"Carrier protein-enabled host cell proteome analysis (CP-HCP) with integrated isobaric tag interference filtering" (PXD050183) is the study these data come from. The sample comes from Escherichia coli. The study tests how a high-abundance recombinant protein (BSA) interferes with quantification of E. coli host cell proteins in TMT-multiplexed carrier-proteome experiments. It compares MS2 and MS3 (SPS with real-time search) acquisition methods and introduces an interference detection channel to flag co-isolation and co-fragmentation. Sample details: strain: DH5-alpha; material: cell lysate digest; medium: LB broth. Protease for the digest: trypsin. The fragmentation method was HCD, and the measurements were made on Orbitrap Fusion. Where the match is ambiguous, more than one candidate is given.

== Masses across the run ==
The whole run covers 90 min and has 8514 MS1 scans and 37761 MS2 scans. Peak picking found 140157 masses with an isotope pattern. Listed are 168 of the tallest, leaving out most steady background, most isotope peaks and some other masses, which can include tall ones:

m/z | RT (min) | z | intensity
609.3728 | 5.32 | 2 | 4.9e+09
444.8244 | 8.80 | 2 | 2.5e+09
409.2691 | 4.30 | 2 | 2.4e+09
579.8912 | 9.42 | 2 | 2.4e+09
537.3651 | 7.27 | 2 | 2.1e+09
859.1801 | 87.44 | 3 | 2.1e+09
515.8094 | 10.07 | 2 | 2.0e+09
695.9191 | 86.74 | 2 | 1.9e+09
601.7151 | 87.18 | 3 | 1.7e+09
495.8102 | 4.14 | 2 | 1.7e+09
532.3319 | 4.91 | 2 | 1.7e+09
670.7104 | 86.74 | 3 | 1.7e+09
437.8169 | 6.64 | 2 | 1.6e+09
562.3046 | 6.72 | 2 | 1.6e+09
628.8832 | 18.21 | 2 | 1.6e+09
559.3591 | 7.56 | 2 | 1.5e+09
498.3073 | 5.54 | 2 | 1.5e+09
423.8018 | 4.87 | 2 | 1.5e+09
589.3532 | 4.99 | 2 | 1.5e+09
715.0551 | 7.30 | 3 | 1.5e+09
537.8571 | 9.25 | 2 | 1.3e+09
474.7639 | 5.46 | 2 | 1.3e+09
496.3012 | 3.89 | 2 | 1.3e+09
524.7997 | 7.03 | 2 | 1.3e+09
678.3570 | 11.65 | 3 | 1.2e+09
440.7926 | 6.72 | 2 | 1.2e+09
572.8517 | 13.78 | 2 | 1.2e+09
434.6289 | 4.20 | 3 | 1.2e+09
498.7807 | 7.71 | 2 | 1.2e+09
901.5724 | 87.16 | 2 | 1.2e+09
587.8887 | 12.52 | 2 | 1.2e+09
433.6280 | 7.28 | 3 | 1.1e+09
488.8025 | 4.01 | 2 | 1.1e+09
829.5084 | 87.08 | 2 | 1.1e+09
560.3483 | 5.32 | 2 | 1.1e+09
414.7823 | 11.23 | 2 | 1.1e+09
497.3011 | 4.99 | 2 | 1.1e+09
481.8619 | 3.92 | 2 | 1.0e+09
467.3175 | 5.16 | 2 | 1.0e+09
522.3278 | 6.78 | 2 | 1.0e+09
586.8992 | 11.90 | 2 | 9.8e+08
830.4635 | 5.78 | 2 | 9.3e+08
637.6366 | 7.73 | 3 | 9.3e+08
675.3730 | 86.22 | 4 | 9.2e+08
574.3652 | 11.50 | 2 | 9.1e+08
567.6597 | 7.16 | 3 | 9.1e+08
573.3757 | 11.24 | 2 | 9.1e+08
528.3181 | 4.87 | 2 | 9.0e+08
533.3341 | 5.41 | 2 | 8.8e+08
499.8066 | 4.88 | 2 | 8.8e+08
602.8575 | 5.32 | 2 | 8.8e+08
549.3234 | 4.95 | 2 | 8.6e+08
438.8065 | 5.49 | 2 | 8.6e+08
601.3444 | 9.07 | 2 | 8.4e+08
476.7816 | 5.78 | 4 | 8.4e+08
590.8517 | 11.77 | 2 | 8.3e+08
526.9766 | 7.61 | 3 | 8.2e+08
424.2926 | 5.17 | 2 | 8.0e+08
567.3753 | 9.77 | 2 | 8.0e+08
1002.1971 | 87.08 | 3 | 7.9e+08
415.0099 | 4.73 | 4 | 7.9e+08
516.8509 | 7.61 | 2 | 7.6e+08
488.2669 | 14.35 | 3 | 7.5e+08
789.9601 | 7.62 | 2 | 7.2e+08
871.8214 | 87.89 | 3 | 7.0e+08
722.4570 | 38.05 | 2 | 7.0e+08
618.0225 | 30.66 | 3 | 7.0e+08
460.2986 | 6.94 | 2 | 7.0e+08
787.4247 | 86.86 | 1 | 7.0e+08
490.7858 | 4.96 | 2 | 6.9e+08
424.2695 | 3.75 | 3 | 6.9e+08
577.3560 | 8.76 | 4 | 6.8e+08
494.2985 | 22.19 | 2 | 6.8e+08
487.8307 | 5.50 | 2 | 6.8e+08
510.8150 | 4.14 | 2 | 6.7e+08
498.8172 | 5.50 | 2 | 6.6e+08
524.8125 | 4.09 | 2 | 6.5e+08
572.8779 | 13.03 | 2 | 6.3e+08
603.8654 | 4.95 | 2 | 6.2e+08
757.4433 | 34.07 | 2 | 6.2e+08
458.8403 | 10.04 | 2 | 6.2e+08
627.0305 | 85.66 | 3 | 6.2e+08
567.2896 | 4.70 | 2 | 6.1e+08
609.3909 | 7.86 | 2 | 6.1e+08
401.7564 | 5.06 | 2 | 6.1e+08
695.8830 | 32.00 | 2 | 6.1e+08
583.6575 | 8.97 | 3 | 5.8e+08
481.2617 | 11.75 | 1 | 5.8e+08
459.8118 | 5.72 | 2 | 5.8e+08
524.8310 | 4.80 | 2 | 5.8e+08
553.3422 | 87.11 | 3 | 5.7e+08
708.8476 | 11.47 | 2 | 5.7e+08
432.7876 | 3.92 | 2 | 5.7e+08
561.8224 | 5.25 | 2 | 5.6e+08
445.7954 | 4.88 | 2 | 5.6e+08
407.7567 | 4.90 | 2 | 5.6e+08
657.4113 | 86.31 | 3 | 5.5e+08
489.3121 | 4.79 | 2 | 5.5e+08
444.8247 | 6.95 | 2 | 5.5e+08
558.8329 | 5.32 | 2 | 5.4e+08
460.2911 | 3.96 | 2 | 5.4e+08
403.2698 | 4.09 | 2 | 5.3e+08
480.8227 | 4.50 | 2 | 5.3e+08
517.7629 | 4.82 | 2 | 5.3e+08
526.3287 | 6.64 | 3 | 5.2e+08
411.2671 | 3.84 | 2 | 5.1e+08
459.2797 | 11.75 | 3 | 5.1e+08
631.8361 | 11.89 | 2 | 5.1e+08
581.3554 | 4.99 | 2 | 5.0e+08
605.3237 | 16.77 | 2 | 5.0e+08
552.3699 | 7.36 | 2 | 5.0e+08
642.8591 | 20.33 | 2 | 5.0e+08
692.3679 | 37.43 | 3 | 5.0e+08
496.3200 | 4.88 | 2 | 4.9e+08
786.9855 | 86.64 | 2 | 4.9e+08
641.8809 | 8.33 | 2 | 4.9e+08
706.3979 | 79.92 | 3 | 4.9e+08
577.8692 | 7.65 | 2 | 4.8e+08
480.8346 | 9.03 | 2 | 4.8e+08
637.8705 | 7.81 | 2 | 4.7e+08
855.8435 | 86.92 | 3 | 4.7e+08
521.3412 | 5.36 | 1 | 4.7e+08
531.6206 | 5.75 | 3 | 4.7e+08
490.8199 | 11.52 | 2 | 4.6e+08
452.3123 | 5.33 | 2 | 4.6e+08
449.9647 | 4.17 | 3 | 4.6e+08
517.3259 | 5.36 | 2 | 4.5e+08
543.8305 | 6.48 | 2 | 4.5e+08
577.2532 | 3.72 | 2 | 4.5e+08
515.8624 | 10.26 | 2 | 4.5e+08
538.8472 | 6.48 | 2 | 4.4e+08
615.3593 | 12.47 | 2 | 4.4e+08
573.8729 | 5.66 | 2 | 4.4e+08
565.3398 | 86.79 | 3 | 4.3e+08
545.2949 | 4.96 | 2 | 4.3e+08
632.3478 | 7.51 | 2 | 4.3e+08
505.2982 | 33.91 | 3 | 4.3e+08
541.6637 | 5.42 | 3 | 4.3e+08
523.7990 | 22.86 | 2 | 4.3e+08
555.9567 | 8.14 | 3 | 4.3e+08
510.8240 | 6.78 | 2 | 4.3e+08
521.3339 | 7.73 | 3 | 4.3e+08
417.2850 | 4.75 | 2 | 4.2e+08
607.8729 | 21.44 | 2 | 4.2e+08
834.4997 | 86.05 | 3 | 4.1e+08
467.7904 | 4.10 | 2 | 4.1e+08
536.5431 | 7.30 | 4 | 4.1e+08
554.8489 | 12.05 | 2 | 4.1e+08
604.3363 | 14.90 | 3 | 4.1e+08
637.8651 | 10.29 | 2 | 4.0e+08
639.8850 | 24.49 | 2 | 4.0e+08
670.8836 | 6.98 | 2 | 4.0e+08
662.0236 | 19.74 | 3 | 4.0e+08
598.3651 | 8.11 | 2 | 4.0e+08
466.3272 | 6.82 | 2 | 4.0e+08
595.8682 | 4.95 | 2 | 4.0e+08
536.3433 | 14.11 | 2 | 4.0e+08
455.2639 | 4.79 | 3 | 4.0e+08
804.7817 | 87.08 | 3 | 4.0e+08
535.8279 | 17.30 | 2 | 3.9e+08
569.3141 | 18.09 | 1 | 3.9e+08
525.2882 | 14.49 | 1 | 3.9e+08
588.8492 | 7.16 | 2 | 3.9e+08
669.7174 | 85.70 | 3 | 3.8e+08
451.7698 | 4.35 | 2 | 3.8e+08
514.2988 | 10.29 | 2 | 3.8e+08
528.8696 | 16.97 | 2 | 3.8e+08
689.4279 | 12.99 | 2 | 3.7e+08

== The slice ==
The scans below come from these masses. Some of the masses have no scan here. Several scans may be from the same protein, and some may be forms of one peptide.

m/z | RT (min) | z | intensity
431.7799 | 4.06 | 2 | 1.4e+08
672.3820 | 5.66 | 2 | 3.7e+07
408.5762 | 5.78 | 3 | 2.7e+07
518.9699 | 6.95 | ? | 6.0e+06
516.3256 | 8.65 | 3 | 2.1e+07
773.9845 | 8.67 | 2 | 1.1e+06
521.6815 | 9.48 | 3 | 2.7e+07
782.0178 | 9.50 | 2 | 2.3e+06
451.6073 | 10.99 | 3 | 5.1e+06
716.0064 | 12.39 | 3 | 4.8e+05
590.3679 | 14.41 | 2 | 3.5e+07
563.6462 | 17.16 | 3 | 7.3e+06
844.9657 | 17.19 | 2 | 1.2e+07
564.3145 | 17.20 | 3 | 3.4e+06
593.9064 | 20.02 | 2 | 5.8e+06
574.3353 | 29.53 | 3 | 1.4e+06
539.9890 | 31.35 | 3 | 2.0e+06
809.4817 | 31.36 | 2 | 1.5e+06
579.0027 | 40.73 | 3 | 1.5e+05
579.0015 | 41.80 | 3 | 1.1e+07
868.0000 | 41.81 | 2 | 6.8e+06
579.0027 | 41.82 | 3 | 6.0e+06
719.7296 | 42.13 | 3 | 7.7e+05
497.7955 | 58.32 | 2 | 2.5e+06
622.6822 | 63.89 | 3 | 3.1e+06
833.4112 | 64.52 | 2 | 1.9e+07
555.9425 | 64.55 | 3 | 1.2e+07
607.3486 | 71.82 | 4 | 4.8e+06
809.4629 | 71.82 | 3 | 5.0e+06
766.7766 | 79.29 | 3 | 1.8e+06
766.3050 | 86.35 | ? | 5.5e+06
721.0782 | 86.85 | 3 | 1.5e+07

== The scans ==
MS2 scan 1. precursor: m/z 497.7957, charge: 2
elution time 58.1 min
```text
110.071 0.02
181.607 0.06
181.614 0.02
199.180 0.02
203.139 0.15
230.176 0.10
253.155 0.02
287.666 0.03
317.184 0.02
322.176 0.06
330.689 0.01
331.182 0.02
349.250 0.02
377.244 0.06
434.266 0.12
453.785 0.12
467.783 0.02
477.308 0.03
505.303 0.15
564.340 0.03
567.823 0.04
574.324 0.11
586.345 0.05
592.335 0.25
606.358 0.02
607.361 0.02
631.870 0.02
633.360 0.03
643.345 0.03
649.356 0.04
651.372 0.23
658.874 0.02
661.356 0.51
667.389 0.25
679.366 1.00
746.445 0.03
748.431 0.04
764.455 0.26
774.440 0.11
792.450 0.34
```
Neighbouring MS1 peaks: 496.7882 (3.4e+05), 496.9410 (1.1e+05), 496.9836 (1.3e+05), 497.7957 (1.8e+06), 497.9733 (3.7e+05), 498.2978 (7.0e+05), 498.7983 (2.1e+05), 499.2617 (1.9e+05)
Labelled peaks: 203.139 y2 +LA | 377.244 b1 +(tmt)-F | 434.266 b2 +G | 505.303 b3 +A | 592.335 b4 +S | 679.366 b5 +S | 792.450 b6 +L | 574.324 b4-H2O | 661.356 b5-H2O | 774.440 b6-H2O | 349.250 a1 | 477.308 a3 | 564.340 a4 | 651.372 a5 | 764.455 a6
What it could be: {"(tmt)-FGASSLLA": "99%"}
Source protein: Deoxyribose-phosphate aldolase (deoC, P0A6L0)

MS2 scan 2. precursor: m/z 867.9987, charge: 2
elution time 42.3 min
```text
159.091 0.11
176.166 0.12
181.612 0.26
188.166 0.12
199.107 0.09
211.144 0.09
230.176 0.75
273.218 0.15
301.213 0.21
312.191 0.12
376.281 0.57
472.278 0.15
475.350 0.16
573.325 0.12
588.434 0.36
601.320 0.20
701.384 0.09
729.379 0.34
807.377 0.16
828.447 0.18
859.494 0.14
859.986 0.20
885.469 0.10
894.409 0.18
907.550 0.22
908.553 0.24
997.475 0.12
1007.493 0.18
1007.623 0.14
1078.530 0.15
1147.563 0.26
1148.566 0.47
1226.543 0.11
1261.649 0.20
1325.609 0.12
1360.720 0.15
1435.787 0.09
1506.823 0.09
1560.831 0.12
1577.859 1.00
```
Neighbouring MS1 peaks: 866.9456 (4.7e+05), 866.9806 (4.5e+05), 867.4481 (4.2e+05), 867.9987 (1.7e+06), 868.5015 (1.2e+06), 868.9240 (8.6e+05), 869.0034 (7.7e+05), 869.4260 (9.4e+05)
Labelled peaks: 376.281 y1 +K(tmt) | 475.350 y2 +V | 588.434 y3 +L | 907.550 y6 +GFD | 301.213 b1 +(tmt)-A | 472.278 b3 +GN | 601.320 b4 +E | 729.379 b5 +Q | 828.447 b6 +V | 885.469 b7 +G | 1147.563 b9 +FD | 1360.720 y10-NH3 | 273.218 a1 | 573.325 a4 | 701.384 a5 | 859.494 precursor-NH3++ | 908.553 y6 iso1
What it could be: {"(tmt)-AGNEQVGFDLVK(tmt)": "99%"}
Source protein: Deoxyribose-phosphate aldolase (deoC, P0A6L0)

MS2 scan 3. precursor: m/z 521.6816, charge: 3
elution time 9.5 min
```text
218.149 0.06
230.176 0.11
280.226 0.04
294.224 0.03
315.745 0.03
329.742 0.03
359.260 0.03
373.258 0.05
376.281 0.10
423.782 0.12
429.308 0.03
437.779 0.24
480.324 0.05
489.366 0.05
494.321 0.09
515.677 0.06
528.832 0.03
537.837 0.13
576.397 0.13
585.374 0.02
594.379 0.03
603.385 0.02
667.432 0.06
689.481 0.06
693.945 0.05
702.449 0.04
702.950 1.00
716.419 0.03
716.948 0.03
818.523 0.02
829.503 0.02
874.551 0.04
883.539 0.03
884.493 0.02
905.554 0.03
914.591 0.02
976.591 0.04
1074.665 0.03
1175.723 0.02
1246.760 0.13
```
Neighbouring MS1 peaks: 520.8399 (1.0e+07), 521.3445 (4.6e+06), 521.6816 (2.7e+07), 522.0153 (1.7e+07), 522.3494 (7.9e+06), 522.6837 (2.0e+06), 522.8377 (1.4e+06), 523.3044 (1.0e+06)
Labelled peaks: 376.281 y1 +K(tmt) | 489.366 y2 +I | 576.397 y3 +S | 689.481 y4 +I | 818.523 y5 +E | 905.554 y6 +S | 976.591 y7 +A | 294.224 b1++ +(tmt)-K(tmt) | 329.742 b2++ +A | 373.258 b3++ +S | 874.551 b4 +E | 437.779 b4++ | 494.321 b5++ +I | 1074.665 b6 +S | 537.837 b6++ | 594.379 b7++ +I | 528.832 b6-H2O++ | 585.374 b7-H2O++ | 515.677 precursor-H2O+++
What it could be: {"(tmt)-K(tmt)ASEISIK(tmt)": "99%"}
Source protein: Deoxyribose-phosphate aldolase (deoC, P0A6L0)

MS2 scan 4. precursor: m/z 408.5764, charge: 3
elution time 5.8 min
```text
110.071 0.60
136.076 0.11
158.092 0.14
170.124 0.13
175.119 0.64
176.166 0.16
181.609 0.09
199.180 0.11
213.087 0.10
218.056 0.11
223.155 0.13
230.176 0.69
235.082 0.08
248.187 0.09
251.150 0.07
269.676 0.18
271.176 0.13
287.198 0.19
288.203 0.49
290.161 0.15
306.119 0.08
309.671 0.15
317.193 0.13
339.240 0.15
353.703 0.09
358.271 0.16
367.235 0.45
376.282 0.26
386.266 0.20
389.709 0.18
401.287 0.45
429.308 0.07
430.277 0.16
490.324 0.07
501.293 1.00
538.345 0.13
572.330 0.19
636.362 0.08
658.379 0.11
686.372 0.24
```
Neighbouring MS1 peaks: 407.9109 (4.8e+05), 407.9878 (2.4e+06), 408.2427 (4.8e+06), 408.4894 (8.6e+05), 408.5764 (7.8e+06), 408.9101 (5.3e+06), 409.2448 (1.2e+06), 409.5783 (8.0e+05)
Labelled peaks: 175.119 y1 +R | 288.203 y2 +I | 386.266 b1 +(tmt)-R | 501.293 b2 +D | 251.150 b2++ | 572.330 b3 +A | 158.092 y1-NH3 | 271.176 y2-NH3 | 353.703 y6-NH3++ | 358.271 a1 | 110.071 Imm-H
What it could be: {"(tmt)-RDAINHIR": "30%"}
Source protein: Cell division protein FtsX (ftsX, P0AC30), if the peptide is right

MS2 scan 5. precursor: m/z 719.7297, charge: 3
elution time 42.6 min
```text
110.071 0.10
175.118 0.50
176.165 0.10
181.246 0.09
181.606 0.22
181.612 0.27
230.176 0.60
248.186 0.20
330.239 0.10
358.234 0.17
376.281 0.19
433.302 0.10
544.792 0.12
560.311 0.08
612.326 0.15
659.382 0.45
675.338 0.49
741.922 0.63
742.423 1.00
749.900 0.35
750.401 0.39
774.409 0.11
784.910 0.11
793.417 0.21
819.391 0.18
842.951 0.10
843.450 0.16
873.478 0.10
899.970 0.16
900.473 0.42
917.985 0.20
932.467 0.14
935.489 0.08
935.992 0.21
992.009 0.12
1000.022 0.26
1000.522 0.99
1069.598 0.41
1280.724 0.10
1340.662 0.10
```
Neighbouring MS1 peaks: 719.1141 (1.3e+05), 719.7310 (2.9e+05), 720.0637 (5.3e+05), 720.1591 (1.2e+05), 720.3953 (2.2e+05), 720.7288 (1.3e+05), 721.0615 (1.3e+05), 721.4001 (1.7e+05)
Labelled peaks: 175.118 y1 +R | 659.382 y6 | 774.409 y7 +D | 873.478 y8 +V | 1069.598 y10 +PV | 741.922 y14++ | 900.473 y17++ +AMD | 358.234 b1 +(tmt)-Q | 560.311 b3 +AM | 675.338 b4 +D | 819.391 b6 +SG | 932.467 b7 +L | 544.792 b8++ +R | 749.900 b12++ | 793.417 b13++ +S | 842.951 b14++ +V | 899.970 b15++ +N | 935.489 b16++ +A | 784.910 b13-NH3++ | 330.239 a1 | 742.423 y14++ iso1 | 750.401 b12++ iso1 | 843.450 b14++ iso1
What it could be: {"(tmt)-QAMDSGLRPVVDSVNAIR": "99%"}
Source protein: Uncharacterized protein YiaF (yiaF, P0ADK2)

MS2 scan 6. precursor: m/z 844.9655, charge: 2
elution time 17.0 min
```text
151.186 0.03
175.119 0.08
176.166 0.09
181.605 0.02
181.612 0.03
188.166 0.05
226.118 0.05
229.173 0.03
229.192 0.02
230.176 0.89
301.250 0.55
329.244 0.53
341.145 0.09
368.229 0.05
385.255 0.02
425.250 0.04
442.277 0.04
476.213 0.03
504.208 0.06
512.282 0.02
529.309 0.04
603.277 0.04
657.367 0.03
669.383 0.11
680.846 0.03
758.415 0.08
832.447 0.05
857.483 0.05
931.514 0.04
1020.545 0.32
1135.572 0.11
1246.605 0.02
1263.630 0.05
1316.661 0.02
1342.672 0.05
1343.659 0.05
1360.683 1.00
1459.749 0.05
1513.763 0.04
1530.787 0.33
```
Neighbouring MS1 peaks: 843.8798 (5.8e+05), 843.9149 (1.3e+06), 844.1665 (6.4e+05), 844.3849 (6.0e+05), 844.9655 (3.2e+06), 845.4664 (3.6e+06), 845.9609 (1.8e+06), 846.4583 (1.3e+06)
Labelled peaks: 175.119 y1 +R | 385.255 y3 +PL | 442.277 y4 +G | 529.309 y5 +S | 657.367 y6 +Q | 758.415 y7 +T | 857.483 y8 +V | 1020.545 y9 +Y | 1135.572 y10 +D | 1263.630 y11 +Q | 1360.683 y12 +P | 680.846 y12++ | 669.383 b4 | 832.447 b5 +Y | 931.514 b6 +V | 368.229 y3-NH3 | 425.250 y4-NH3 | 512.282 y5-NH3 | 1246.605 y11-NH3 | 1342.672 y12-H2O | 1343.659 y12-NH3 | 226.118 int(PQ) | 341.145 int(PQD) | 504.208 int(PQDY) | 603.277 int(PQDYV)
What it could be: {"(tmt)-VPQDYVTQSGPLR": "99%"}
Source protein: Uncharacterized protein YiaF (yiaF, P0ADK2)

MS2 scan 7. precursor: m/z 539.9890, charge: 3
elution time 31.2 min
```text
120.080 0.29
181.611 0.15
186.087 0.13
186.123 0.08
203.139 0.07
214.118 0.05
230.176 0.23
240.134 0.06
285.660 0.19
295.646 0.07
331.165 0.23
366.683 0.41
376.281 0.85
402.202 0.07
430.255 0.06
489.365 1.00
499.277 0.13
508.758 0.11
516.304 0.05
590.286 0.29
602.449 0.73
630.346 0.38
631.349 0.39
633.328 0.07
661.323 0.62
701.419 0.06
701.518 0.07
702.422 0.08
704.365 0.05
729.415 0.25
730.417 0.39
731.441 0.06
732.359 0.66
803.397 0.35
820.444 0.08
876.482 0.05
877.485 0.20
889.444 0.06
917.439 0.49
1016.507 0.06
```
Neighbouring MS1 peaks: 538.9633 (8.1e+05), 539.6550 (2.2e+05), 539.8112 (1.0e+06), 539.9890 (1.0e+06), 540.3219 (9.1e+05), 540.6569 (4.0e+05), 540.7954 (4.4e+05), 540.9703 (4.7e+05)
Labelled peaks: 376.281 y1 +K(tmt) | 489.365 y2 +L | 602.449 y3 +L | 701.518 y4 +V | 430.255 b2 +(tmt)-EA | 590.286 b3 +C(cam) | 661.323 b4 +A | 732.359 b5 +A | 803.397 b6 +A | 917.439 b7 +N | 1016.507 b8 +V | 633.328 a4 | 704.365 a5 | 889.444 a7 | 186.087 int(AN) | 186.123 int(NV-CO) | 214.118 int(NV)
What it could be: {"(tmt)-EAC(cam)AAANVLLK(tmt)": "99%"}
Source protein: Deoxyribose-phosphate aldolase (deoC, P0A6L0)

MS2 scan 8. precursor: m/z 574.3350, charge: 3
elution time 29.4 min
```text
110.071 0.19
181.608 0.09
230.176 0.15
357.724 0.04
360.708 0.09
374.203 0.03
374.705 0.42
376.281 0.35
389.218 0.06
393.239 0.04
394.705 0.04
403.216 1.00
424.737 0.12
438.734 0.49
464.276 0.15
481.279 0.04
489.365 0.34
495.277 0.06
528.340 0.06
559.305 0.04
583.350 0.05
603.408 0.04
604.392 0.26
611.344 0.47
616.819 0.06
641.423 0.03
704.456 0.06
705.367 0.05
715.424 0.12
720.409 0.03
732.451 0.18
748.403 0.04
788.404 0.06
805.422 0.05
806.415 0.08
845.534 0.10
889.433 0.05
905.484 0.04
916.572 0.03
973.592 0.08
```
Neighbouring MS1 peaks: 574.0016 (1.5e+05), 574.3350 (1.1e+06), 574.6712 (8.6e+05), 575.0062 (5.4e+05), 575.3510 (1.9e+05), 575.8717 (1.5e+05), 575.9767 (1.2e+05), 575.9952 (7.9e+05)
Labelled peaks: 376.281 y1 +K(tmt) | 489.365 y2 +L | 604.392 y3 +D | 732.451 y4 +Q | 845.534 y5 +L | 916.572 y6 +A | 973.592 y7 +G | 393.239 b1 +(tmt)-Y | 464.276 b2 +A | 611.344 b3 +F | 748.403 b4 +H | 374.705 b4++ | 805.422 b5 +G | 403.216 b5++ | 438.734 b6++ +A | 495.277 b7++ +L | 559.305 b8++ +Q | 616.819 b9++ +D | 715.424 y4-NH3 | 357.724 y4-H2O++ | 583.350 a3 | 720.409 a4 | 110.071 Imm-H
What it could be: {"(tmt)-YAFHGALQDLK(tmt)": "99%"}
Source protein: Cell division protein FtsX (ftsX, P0AC30)

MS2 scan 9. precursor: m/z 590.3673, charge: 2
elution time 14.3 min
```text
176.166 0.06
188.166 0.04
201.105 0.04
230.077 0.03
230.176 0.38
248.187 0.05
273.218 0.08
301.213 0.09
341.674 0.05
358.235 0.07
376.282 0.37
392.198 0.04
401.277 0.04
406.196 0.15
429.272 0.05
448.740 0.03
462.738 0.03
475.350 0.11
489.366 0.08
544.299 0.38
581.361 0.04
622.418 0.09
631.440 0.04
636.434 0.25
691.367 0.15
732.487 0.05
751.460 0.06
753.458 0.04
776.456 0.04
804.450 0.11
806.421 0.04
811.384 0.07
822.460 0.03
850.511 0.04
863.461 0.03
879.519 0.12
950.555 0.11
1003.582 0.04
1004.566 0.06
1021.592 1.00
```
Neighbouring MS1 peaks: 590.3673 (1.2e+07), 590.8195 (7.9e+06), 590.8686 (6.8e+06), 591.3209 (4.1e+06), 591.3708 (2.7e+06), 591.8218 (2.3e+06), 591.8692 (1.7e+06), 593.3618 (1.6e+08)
Labelled peaks: 376.282 y1 +K(tmt) | 489.366 y2 +I | 636.434 y3 +F | 751.460 y4 +D | 879.519 y6 +GA | 301.213 b1 +(tmt)-A | 358.235 b2 +G | 429.272 b3 +A | 544.299 b4 +D | 691.367 b5 +F | 804.450 b6 +I | 273.218 a1 | 401.277 a3 | 776.456 a6 | 581.361 precursor-H2O++
What it could be: {"(tmt)-AGADFIK(tmt)": "99%"}
Source protein: Deoxyribose-phosphate aldolase (deoC, P0A6L0)

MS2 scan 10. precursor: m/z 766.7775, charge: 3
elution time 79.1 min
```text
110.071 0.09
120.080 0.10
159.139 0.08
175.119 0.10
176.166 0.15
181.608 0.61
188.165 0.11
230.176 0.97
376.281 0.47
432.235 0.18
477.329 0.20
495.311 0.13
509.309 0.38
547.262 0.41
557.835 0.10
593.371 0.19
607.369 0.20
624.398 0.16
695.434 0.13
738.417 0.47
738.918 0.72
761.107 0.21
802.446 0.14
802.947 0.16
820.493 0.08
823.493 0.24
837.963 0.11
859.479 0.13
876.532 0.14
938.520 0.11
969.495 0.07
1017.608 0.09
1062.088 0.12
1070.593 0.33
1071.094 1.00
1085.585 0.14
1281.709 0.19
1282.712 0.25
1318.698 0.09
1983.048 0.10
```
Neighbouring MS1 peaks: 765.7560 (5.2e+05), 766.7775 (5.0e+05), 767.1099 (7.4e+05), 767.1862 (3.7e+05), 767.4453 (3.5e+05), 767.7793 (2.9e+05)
Labelled peaks: 376.281 y1 +K(tmt) | 477.329 y2 +T | 624.398 y3 +F | 695.434 y4 +A | 823.493 y5 +Q | 938.520 y6 +D | 1085.585 y7 +F | 1281.709 y9 +PV | 876.532 y11++ +LK(tmt) | 432.235 b2 +(tmt)-SD | 547.262 b3 +D | 1017.608 b5 +LK(tmt) | 509.309 b5++ | 557.835 b6++ +P | 607.369 b7++ +V | 738.417 b9++ +FD | 802.446 b10++ +Q | 837.963 b11++ +A | 761.107 precursor-NH3+++ | 120.080 Imm-F | 738.918 b9++ iso1 | 802.947 b10++ iso1 | 1282.712 y9 iso1
What it could be: {"(tmt)-SDDLK(tmt)PVFDQAFTK(tmt)": "99%"}
Source protein: Uncharacterized protein YiaF (yiaF, P0ADK2)

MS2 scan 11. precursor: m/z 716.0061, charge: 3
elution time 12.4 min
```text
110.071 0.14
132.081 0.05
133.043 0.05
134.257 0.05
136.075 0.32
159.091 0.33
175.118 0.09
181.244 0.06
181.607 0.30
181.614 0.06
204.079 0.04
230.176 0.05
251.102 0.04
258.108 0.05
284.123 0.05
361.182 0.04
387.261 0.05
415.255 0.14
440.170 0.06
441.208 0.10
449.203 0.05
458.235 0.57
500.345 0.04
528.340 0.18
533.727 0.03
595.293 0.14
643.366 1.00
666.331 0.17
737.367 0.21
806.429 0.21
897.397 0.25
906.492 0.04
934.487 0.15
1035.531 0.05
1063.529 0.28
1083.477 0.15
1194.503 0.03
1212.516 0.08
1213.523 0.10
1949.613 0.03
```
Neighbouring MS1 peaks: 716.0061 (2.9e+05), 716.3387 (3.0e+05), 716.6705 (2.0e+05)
Labelled peaks: 175.118 y1 +R | 361.182 y3 +GE | 458.235 y4 +P | 595.293 y5 +H | 666.331 y6 +A | 737.367 y7 +A | 897.397 y8 +C(cam) | 449.203 y8++ | 1083.477 y9 +W | 1212.516 y10 +E | 415.255 b3 +(tmt)-GGA | 528.340 b4 +L | 643.366 b5 +D | 806.429 b6 +Y | 934.487 b7 +Q | 1063.529 b8 +E | 441.208 y4-NH3 | 533.727 y9-NH3++ | 1194.503 y10-H2O | 906.492 a7 | 1035.531 a8 | 258.108 int(QE) | 284.123 int(PGE) | 440.170 int(C(cam)AAH) | 110.071 Imm-H | 133.043 Imm-C(cam) | 136.075 Imm-Y | 159.091 Imm-W | 1213.523 y10 iso1
What it could be: {"(tmt)-GGALDYQEWC(cam)AAHPGER": "99%"}
Source protein: 3-octaprenyl-4-hydroxybenzoate carboxy-lyase (ubiD, P58194)

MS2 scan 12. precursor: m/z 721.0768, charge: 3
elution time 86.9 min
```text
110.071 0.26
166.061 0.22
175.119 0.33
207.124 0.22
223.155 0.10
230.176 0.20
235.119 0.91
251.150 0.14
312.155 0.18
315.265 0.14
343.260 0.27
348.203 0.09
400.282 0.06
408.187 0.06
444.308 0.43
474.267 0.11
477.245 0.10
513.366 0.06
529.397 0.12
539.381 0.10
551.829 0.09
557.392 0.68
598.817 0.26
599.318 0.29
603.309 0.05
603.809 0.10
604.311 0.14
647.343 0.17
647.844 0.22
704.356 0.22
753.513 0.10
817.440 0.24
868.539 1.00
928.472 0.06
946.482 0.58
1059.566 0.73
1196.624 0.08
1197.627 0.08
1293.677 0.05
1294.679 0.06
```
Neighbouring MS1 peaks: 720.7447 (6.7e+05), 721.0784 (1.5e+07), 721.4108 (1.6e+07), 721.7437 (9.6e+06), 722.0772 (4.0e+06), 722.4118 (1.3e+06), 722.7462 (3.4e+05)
Labelled peaks: 175.119 y1 +R | 474.267 y4 +IAD | 603.309 y5 +E | 704.356 y6 +T | 817.440 y7 +I | 946.482 y8 +E | 1059.566 y9 +L | 1196.624 y10 +H | 598.817 y10++ | 1293.677 y11 +P | 647.343 y11++ | 753.513 b5 | 868.539 b6 +D | 551.829 b8++ +PH | 928.472 y8-H2O | 207.124 int(PH-CO) | 223.155 int(HL-CO) | 235.119 int(PH) | 251.150 int(HL) | 312.155 int(PVD) | 348.203 int(PHL) | 477.245 int(PHLE) | 110.071 Imm-H | 599.318 y10++ iso1 | 647.844 y11++ iso1 | 1197.627 y10 iso1 | 1294.679 y11 iso1
What it could be: {"(tmt)-ITLPVDPHLEITEIADR": "99%"}
Source protein: 3-octaprenyl-4-hydroxybenzoate carboxy-lyase (ubiD, P58194)

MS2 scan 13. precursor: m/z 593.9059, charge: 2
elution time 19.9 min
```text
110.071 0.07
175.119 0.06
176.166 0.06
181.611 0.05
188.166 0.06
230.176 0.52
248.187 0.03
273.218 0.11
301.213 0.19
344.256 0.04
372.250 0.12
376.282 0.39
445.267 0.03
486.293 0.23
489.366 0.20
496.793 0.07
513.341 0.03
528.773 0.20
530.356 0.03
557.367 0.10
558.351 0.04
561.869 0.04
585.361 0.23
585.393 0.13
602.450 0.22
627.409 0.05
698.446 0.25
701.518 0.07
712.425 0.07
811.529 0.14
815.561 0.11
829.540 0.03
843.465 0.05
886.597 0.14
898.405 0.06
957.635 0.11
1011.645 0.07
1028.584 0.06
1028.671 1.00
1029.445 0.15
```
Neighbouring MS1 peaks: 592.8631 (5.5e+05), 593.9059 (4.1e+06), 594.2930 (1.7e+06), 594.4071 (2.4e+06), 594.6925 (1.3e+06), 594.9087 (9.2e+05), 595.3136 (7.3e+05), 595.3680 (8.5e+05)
Compared with scan 7, the neutral mass is about 431.15 Da lighter. Shared peaks include that scan's y1, y2, y3 and y4. Moved by the same mass: scan 7's b5 to 301.213 (b1 here), b6 to 372.250 (b2 here), b7 to 486.293 (b3 here), b8 to 585.361 (b4 here).
Labelled peaks: 376.282 y1 +K(tmt) | 489.366 y2 +L | 602.450 y3 +L | 701.518 y4 +V | 815.561 y5 +N | 886.597 y6 +A | 301.213 b1 +(tmt)-A | 372.250 b2 +A | 486.293 b3 +N | 585.361 b4 +V | 698.446 b5 +L | 811.529 b6 +L | 273.218 a1 | 344.256 a2 | 557.367 a4 | 585.393 precursor-NH3++
What it could be: {"(tmt)-AANVLLK(tmt)": "99%"}
Source protein: Deoxyribose-phosphate aldolase (deoC, P0A6L0)

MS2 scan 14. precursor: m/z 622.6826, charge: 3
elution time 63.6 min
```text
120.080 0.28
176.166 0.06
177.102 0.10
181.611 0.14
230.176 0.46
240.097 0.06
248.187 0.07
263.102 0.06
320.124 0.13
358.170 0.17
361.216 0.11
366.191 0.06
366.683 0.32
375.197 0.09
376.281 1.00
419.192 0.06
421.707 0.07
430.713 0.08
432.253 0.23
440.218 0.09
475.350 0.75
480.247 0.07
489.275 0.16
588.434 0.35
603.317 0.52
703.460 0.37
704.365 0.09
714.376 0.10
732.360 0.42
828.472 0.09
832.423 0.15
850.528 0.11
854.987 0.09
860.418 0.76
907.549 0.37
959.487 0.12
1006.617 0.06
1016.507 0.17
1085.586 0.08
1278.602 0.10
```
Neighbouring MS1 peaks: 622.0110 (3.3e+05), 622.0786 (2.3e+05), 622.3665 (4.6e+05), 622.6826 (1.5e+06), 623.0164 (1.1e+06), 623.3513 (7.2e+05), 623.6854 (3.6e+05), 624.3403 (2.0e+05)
Compared with scan 2, the neutral mass is about 131.04 Da heavier. Shared peaks include that scan's y1, y2, y3 and y6. Moved by the same mass: scan 2's b1 to 432.253 (b2 here), b3 to 603.317 (b4 here), b4 to 732.360 (b5 here), b5 to 860.418 (b6 here), b6 to 959.487 (b7 here).
Labelled peaks: 376.281 y1 +K(tmt) | 475.350 y2 +V | 588.434 y3 +L | 703.460 y4 +D | 850.528 y5 +F | 907.549 y6 +G | 1006.617 y7 +V | 361.216 b1 +(tmt)-M | 432.253 b2 +A | 489.275 b3 +G | 603.317 b4 +N | 732.360 b5 +E | 860.418 b6 +Q | 959.487 b7 +V | 1016.507 b8 +G | 1278.602 b10 +FD | 704.365 a5 | 832.423 a6 | 263.102 int(FD) | 320.124 int(GFD) | 120.080 Imm-F
What it could be: {"(tmt)-MAGNEQVGFDLVK(tmt)": "99%"}
Source protein: Deoxyribose-phosphate aldolase (deoC, P0A6L0)

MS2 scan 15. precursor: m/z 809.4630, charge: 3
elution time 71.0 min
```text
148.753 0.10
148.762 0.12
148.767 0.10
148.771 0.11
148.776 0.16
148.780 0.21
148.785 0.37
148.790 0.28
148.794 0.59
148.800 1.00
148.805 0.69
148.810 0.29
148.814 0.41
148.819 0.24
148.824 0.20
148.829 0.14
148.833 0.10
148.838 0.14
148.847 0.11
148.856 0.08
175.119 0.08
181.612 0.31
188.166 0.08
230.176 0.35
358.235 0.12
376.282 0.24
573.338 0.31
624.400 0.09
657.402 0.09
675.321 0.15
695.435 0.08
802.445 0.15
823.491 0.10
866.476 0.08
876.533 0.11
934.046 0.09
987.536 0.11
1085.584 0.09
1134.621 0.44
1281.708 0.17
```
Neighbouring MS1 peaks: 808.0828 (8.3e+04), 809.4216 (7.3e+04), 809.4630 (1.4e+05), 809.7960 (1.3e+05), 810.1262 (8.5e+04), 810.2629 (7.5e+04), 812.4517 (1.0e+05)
Compared with scan 10, this peptide measures about 128.06 Da heavier. Shared peaks include scan 10's y1, y3, y4, y5, y7, y9 and y11++. Shifted by that mass, divided by the ion's charge: that scan's b3 to 675.321 (b4 here), b5++ to 573.338 (b6++ here), b9++ to 802.445 (b10++ here), b10++ to 866.476 (b11++ here).
Labelled peaks: 376.282 y1 +K(tmt) | 624.400 y3 +FT | 695.435 y4 +A | 823.491 y5 +Q | 1085.584 y7 +FD | 1281.708 y9 +PV | 876.533 y11++ +LK(tmt) | 934.046 y12++ +D | 358.235 b1 +(tmt)-Q | 675.321 b4 +SDD | 573.338 b6++ +LK(tmt) | 802.445 b10++ | 866.476 b11++ +Q
What it could be: {"(tmt)-QSDDLK(tmt)PVFDQAFTK(tmt)": "99%"}
Source protein: Uncharacterized protein YiaF (yiaF, P0ADK2)

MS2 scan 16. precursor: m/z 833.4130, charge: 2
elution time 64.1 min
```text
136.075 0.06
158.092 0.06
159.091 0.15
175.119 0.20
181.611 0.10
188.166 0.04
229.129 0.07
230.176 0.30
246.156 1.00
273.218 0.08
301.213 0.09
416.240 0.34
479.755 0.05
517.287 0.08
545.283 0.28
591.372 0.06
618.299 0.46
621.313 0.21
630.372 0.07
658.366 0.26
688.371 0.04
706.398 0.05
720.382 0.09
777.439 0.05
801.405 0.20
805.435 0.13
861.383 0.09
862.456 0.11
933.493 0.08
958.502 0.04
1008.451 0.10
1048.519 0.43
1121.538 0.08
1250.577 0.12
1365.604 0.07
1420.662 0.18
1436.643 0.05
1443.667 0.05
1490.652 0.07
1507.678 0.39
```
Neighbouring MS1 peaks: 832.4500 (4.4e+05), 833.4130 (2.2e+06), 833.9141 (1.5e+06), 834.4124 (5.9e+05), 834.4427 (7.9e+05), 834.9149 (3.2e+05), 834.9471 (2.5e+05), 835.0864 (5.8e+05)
Labelled peaks: 175.119 y1 +R | 246.156 y2 +A | 618.299 y5 +WAD | 861.383 y8 +GAD | 1008.451 y9 +F | 1121.538 y10 +L | 1250.577 y11 +E | 1365.604 y12 +D | 301.213 b1 +(tmt)-A | 416.240 b2 +D | 545.283 b3 +E | 658.366 b4 +L | 805.435 b5 +F | 862.456 b6 +G | 933.493 b7 +A | 1048.519 b8 +D | 1420.662 b11 +WAD | 158.092 y1-NH3 | 229.129 y2-NH3 | 517.287 a3 | 630.372 a4 | 777.439 a5 | 159.091 Imm-W
What it could be: {"(tmt)-ADELFGADWADAR": "99%"}
Source protein: Deoxyribose-phosphate aldolase (deoC, P0A6L0)

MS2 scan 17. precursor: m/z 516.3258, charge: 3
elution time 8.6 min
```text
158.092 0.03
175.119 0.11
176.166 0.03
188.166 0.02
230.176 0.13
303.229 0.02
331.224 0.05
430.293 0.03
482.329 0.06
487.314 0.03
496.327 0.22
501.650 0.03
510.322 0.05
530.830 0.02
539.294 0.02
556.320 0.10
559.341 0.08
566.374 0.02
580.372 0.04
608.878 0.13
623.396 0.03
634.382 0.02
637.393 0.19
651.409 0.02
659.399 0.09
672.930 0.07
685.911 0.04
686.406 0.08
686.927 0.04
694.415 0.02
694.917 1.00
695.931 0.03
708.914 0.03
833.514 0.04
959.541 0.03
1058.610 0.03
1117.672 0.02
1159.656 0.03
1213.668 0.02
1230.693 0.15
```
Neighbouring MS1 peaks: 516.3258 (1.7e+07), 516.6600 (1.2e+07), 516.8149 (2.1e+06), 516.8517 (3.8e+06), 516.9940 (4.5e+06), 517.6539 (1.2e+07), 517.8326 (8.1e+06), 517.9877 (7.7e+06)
Labelled peaks: 175.119 y1 +R | 556.320 y6 | 530.830 y8++ +FK(tmt) | 1117.672 y9 +G | 559.341 y9++ | 331.224 b1 +(tmt)-T | 430.293 b2 +V | 487.314 b3 +G | 634.382 b4 +F | 496.327 b5++ +K(tmt) | 580.372 b7++ +PA | 608.878 b8++ +G | 637.393 b9++ +G | 686.927 b10++ +V | 158.092 y1-NH3 | 539.294 y6-NH3 | 303.229 a1 | 510.322 precursor-H2O+++
What it could be: {"(tmt)-TVGFK(tmt)PAGGVR": "99%"}
Source protein: Deoxyribose-phosphate aldolase (deoC, P0A6L0)

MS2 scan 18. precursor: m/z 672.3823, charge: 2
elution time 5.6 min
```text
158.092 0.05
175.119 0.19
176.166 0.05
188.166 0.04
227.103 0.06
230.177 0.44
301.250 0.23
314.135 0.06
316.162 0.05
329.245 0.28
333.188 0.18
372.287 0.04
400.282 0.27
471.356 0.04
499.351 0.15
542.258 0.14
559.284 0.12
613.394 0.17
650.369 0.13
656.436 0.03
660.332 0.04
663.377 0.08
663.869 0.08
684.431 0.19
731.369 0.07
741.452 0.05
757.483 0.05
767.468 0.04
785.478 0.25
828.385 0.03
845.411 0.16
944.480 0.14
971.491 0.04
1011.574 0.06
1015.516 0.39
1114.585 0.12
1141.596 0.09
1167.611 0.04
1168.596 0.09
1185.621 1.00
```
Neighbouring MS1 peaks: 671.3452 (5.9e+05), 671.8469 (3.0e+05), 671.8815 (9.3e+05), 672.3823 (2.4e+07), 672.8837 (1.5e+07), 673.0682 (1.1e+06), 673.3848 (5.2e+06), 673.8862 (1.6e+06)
Labelled peaks: 175.119 y1 +R | 333.188 y3 +SA | 559.284 y5 +PE | 660.332 y6 +T | 731.369 y7 +A | 845.411 y8 +N | 944.480 y9 +V | 1015.516 y10 +A | 613.394 b4 | 684.431 b5 +A | 785.478 b6 +T | 1011.574 b8 +PE | 158.092 y1-NH3 | 316.162 y3-NH3 | 542.258 y5-NH3 | 828.385 y8-NH3 | 767.468 b6-H2O | 663.377 precursor-H2O++ | 663.869 precursor-NH3++ | 227.103 int(PE) | 314.135 int(PES)
What it could be: {"(tmt)-VAVNATPESAR": "99%"}
Source protein: Deoxyribose-phosphate aldolase (deoC, P0A6L0)

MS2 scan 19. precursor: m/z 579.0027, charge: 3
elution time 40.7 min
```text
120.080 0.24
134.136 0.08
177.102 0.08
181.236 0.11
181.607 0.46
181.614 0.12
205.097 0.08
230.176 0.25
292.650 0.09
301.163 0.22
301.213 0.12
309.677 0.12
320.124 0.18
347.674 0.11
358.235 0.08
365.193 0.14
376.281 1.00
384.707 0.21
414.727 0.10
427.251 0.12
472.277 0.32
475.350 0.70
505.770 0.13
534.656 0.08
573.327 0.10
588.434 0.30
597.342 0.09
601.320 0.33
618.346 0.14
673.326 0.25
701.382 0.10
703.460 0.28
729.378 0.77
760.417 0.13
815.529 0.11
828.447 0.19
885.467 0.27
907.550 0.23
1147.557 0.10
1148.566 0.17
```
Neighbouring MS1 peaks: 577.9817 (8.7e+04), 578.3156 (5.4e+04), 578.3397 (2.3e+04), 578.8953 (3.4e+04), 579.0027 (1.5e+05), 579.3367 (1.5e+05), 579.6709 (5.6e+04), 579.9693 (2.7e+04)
Same neutral mass as scan 2, at another charge, but 2 min earlier. Shared peaks include that scan's b5, b6, b7, b9, y1, y2, y3 and y6.
Labelled peaks: 376.281 y1 +K(tmt) | 475.350 y2 +V | 588.434 y3 +L | 703.460 y4 +D | 907.550 y6 +GF | 301.213 b1 +(tmt)-A | 358.235 b2 +G | 472.277 b3 +N | 601.320 b4 +E | 729.378 b5 +Q | 828.447 b6 +V | 885.467 b7 +G | 1147.557 b9 +FD | 701.382 a5 | 573.327 precursor-NH3+++ | 205.097 int(GF) | 120.080 Imm-F
What it could be: {"(tmt)-AGNEQVGFDLVK(tmt)": "99%"}
Source protein: Deoxyribose-phosphate aldolase (deoC, P0A6L0)

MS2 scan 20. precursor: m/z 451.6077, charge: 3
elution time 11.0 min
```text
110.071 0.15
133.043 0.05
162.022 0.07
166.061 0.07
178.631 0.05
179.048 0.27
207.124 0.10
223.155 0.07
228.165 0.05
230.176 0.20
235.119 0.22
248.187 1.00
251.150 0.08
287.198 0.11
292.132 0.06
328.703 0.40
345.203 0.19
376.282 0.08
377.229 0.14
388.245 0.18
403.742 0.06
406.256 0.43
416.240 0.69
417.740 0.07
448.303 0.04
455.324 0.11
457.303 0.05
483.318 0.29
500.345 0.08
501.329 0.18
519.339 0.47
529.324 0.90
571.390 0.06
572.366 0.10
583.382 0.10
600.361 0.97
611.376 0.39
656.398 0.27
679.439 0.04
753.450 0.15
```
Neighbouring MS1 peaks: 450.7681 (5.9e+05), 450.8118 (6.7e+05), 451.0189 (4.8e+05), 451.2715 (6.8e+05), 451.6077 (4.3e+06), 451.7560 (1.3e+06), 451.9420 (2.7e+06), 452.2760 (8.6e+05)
Labelled peaks: no assignments
What it could be: not identified

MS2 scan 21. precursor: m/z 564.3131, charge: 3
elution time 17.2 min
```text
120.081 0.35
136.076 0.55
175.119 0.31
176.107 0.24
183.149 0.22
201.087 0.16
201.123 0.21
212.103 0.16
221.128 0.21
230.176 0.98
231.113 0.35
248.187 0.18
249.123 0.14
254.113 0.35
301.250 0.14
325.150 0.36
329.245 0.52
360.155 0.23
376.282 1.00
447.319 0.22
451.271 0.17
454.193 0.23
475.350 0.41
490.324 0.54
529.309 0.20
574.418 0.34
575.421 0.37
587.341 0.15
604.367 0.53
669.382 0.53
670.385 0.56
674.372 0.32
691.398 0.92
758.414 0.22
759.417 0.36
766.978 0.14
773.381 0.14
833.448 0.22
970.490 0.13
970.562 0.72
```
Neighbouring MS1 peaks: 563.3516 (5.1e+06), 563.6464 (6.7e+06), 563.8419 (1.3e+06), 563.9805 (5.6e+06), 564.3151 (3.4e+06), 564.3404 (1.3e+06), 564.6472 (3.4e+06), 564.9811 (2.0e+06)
Labelled peaks: 175.119 y1 +R | 529.309 y5 | 758.414 y7 +TQ | 669.382 b4 | 136.076 Imm-Y | 670.385 b4 iso1 | 759.417 y7 iso1
What it could be: {"(tmt)-VPQDYVTQSGPLR isolated at M+2": "75%"}
Source protein: Uncharacterized protein YiaF (yiaF, P0ADK2), if the peptide is right

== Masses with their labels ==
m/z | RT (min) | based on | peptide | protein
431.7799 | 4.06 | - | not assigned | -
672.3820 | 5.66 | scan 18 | (tmt)-VAVNATPESAR | deoC
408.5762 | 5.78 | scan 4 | (tmt)-RDAINHIR (only a guess) | ftsX, if the peptide is right
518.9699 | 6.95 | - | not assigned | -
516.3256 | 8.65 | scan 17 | (tmt)-TVGFK(tmt)PAGGVR | deoC
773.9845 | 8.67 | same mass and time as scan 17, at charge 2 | (tmt)-TVGFK(tmt)PAGGVR | deoC
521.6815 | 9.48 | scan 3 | (tmt)-K(tmt)ASEISIK(tmt) | deoC
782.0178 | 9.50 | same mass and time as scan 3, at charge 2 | (tmt)-K(tmt)ASEISIK(tmt) | deoC
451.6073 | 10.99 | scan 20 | not assigned | -
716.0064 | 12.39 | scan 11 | (tmt)-GGALDYQEWC(cam)AAHPGER | ubiD
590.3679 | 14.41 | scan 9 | (tmt)-AGADFIK(tmt) | deoC
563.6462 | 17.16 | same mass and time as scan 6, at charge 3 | (tmt)-VPQDYVTQSGPLR | yiaF
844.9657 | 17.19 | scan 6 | (tmt)-VPQDYVTQSGPLR | yiaF
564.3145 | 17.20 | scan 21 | (tmt)-VPQDYVTQSGPLR isolated at M+2 (uncertain) | yiaF, if the peptide is right
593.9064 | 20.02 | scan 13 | (tmt)-AANVLLK(tmt) | deoC
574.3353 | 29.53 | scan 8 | (tmt)-YAFHGALQDLK(tmt) | ftsX
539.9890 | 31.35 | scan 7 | (tmt)-EAC(cam)AAANVLLK(tmt) | deoC
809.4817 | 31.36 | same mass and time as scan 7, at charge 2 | (tmt)-EAC(cam)AAANVLLK(tmt) | deoC
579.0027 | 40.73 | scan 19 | (tmt)-AGNEQVGFDLVK(tmt) | deoC
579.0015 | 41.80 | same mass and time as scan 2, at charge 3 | (tmt)-AGNEQVGFDLVK(tmt) | deoC
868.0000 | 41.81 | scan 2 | (tmt)-AGNEQVGFDLVK(tmt) | deoC
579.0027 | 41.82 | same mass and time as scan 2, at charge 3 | (tmt)-AGNEQVGFDLVK(tmt) | deoC
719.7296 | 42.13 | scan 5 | (tmt)-QAMDSGLRPVVDSVNAIR | yiaF
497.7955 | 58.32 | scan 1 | (tmt)-FGASSLLA | deoC
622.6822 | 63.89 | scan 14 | (tmt)-MAGNEQVGFDLVK(tmt) | deoC
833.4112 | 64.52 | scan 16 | (tmt)-ADELFGADWADAR | deoC
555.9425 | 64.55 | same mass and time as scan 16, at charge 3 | (tmt)-ADELFGADWADAR | deoC
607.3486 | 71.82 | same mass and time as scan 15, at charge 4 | (tmt)-QSDDLK(tmt)PVFDQAFTK(tmt) | yiaF
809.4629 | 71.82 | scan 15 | (tmt)-QSDDLK(tmt)PVFDQAFTK(tmt) | yiaF
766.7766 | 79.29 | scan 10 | (tmt)-SDDLK(tmt)PVFDQAFTK(tmt) | yiaF
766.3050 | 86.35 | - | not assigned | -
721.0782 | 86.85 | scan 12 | (tmt)-ITLPVDPHLEITEIADR | ubiD

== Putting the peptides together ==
- Scans 1, 2, 3, 7, 9, 13, 14, 16, 17, 18 and 19: 10 peptides of Deoxyribose-phosphate aldolase (deoC, P0A6L0). These scans cover residues 111-123, 127-137, 153-167, 173-183, 197-207, 219-231 and 235-242 of its 259 residues.
- Scans 5, 6, 10 and 15: 4 peptides of Uncharacterized protein YiaF (yiaF, P0ADK2). These scans cover residues 82-112 and 141-155 of its 236 residues. Scan 21 may belong here too.
- Scans 11 and 12: 2 peptides of 3-octaprenyl-4-hydroxybenzoate carboxy-lyase (ubiD, P58194). These scans cover residues 25-41 and 198-214 of its 497 residues.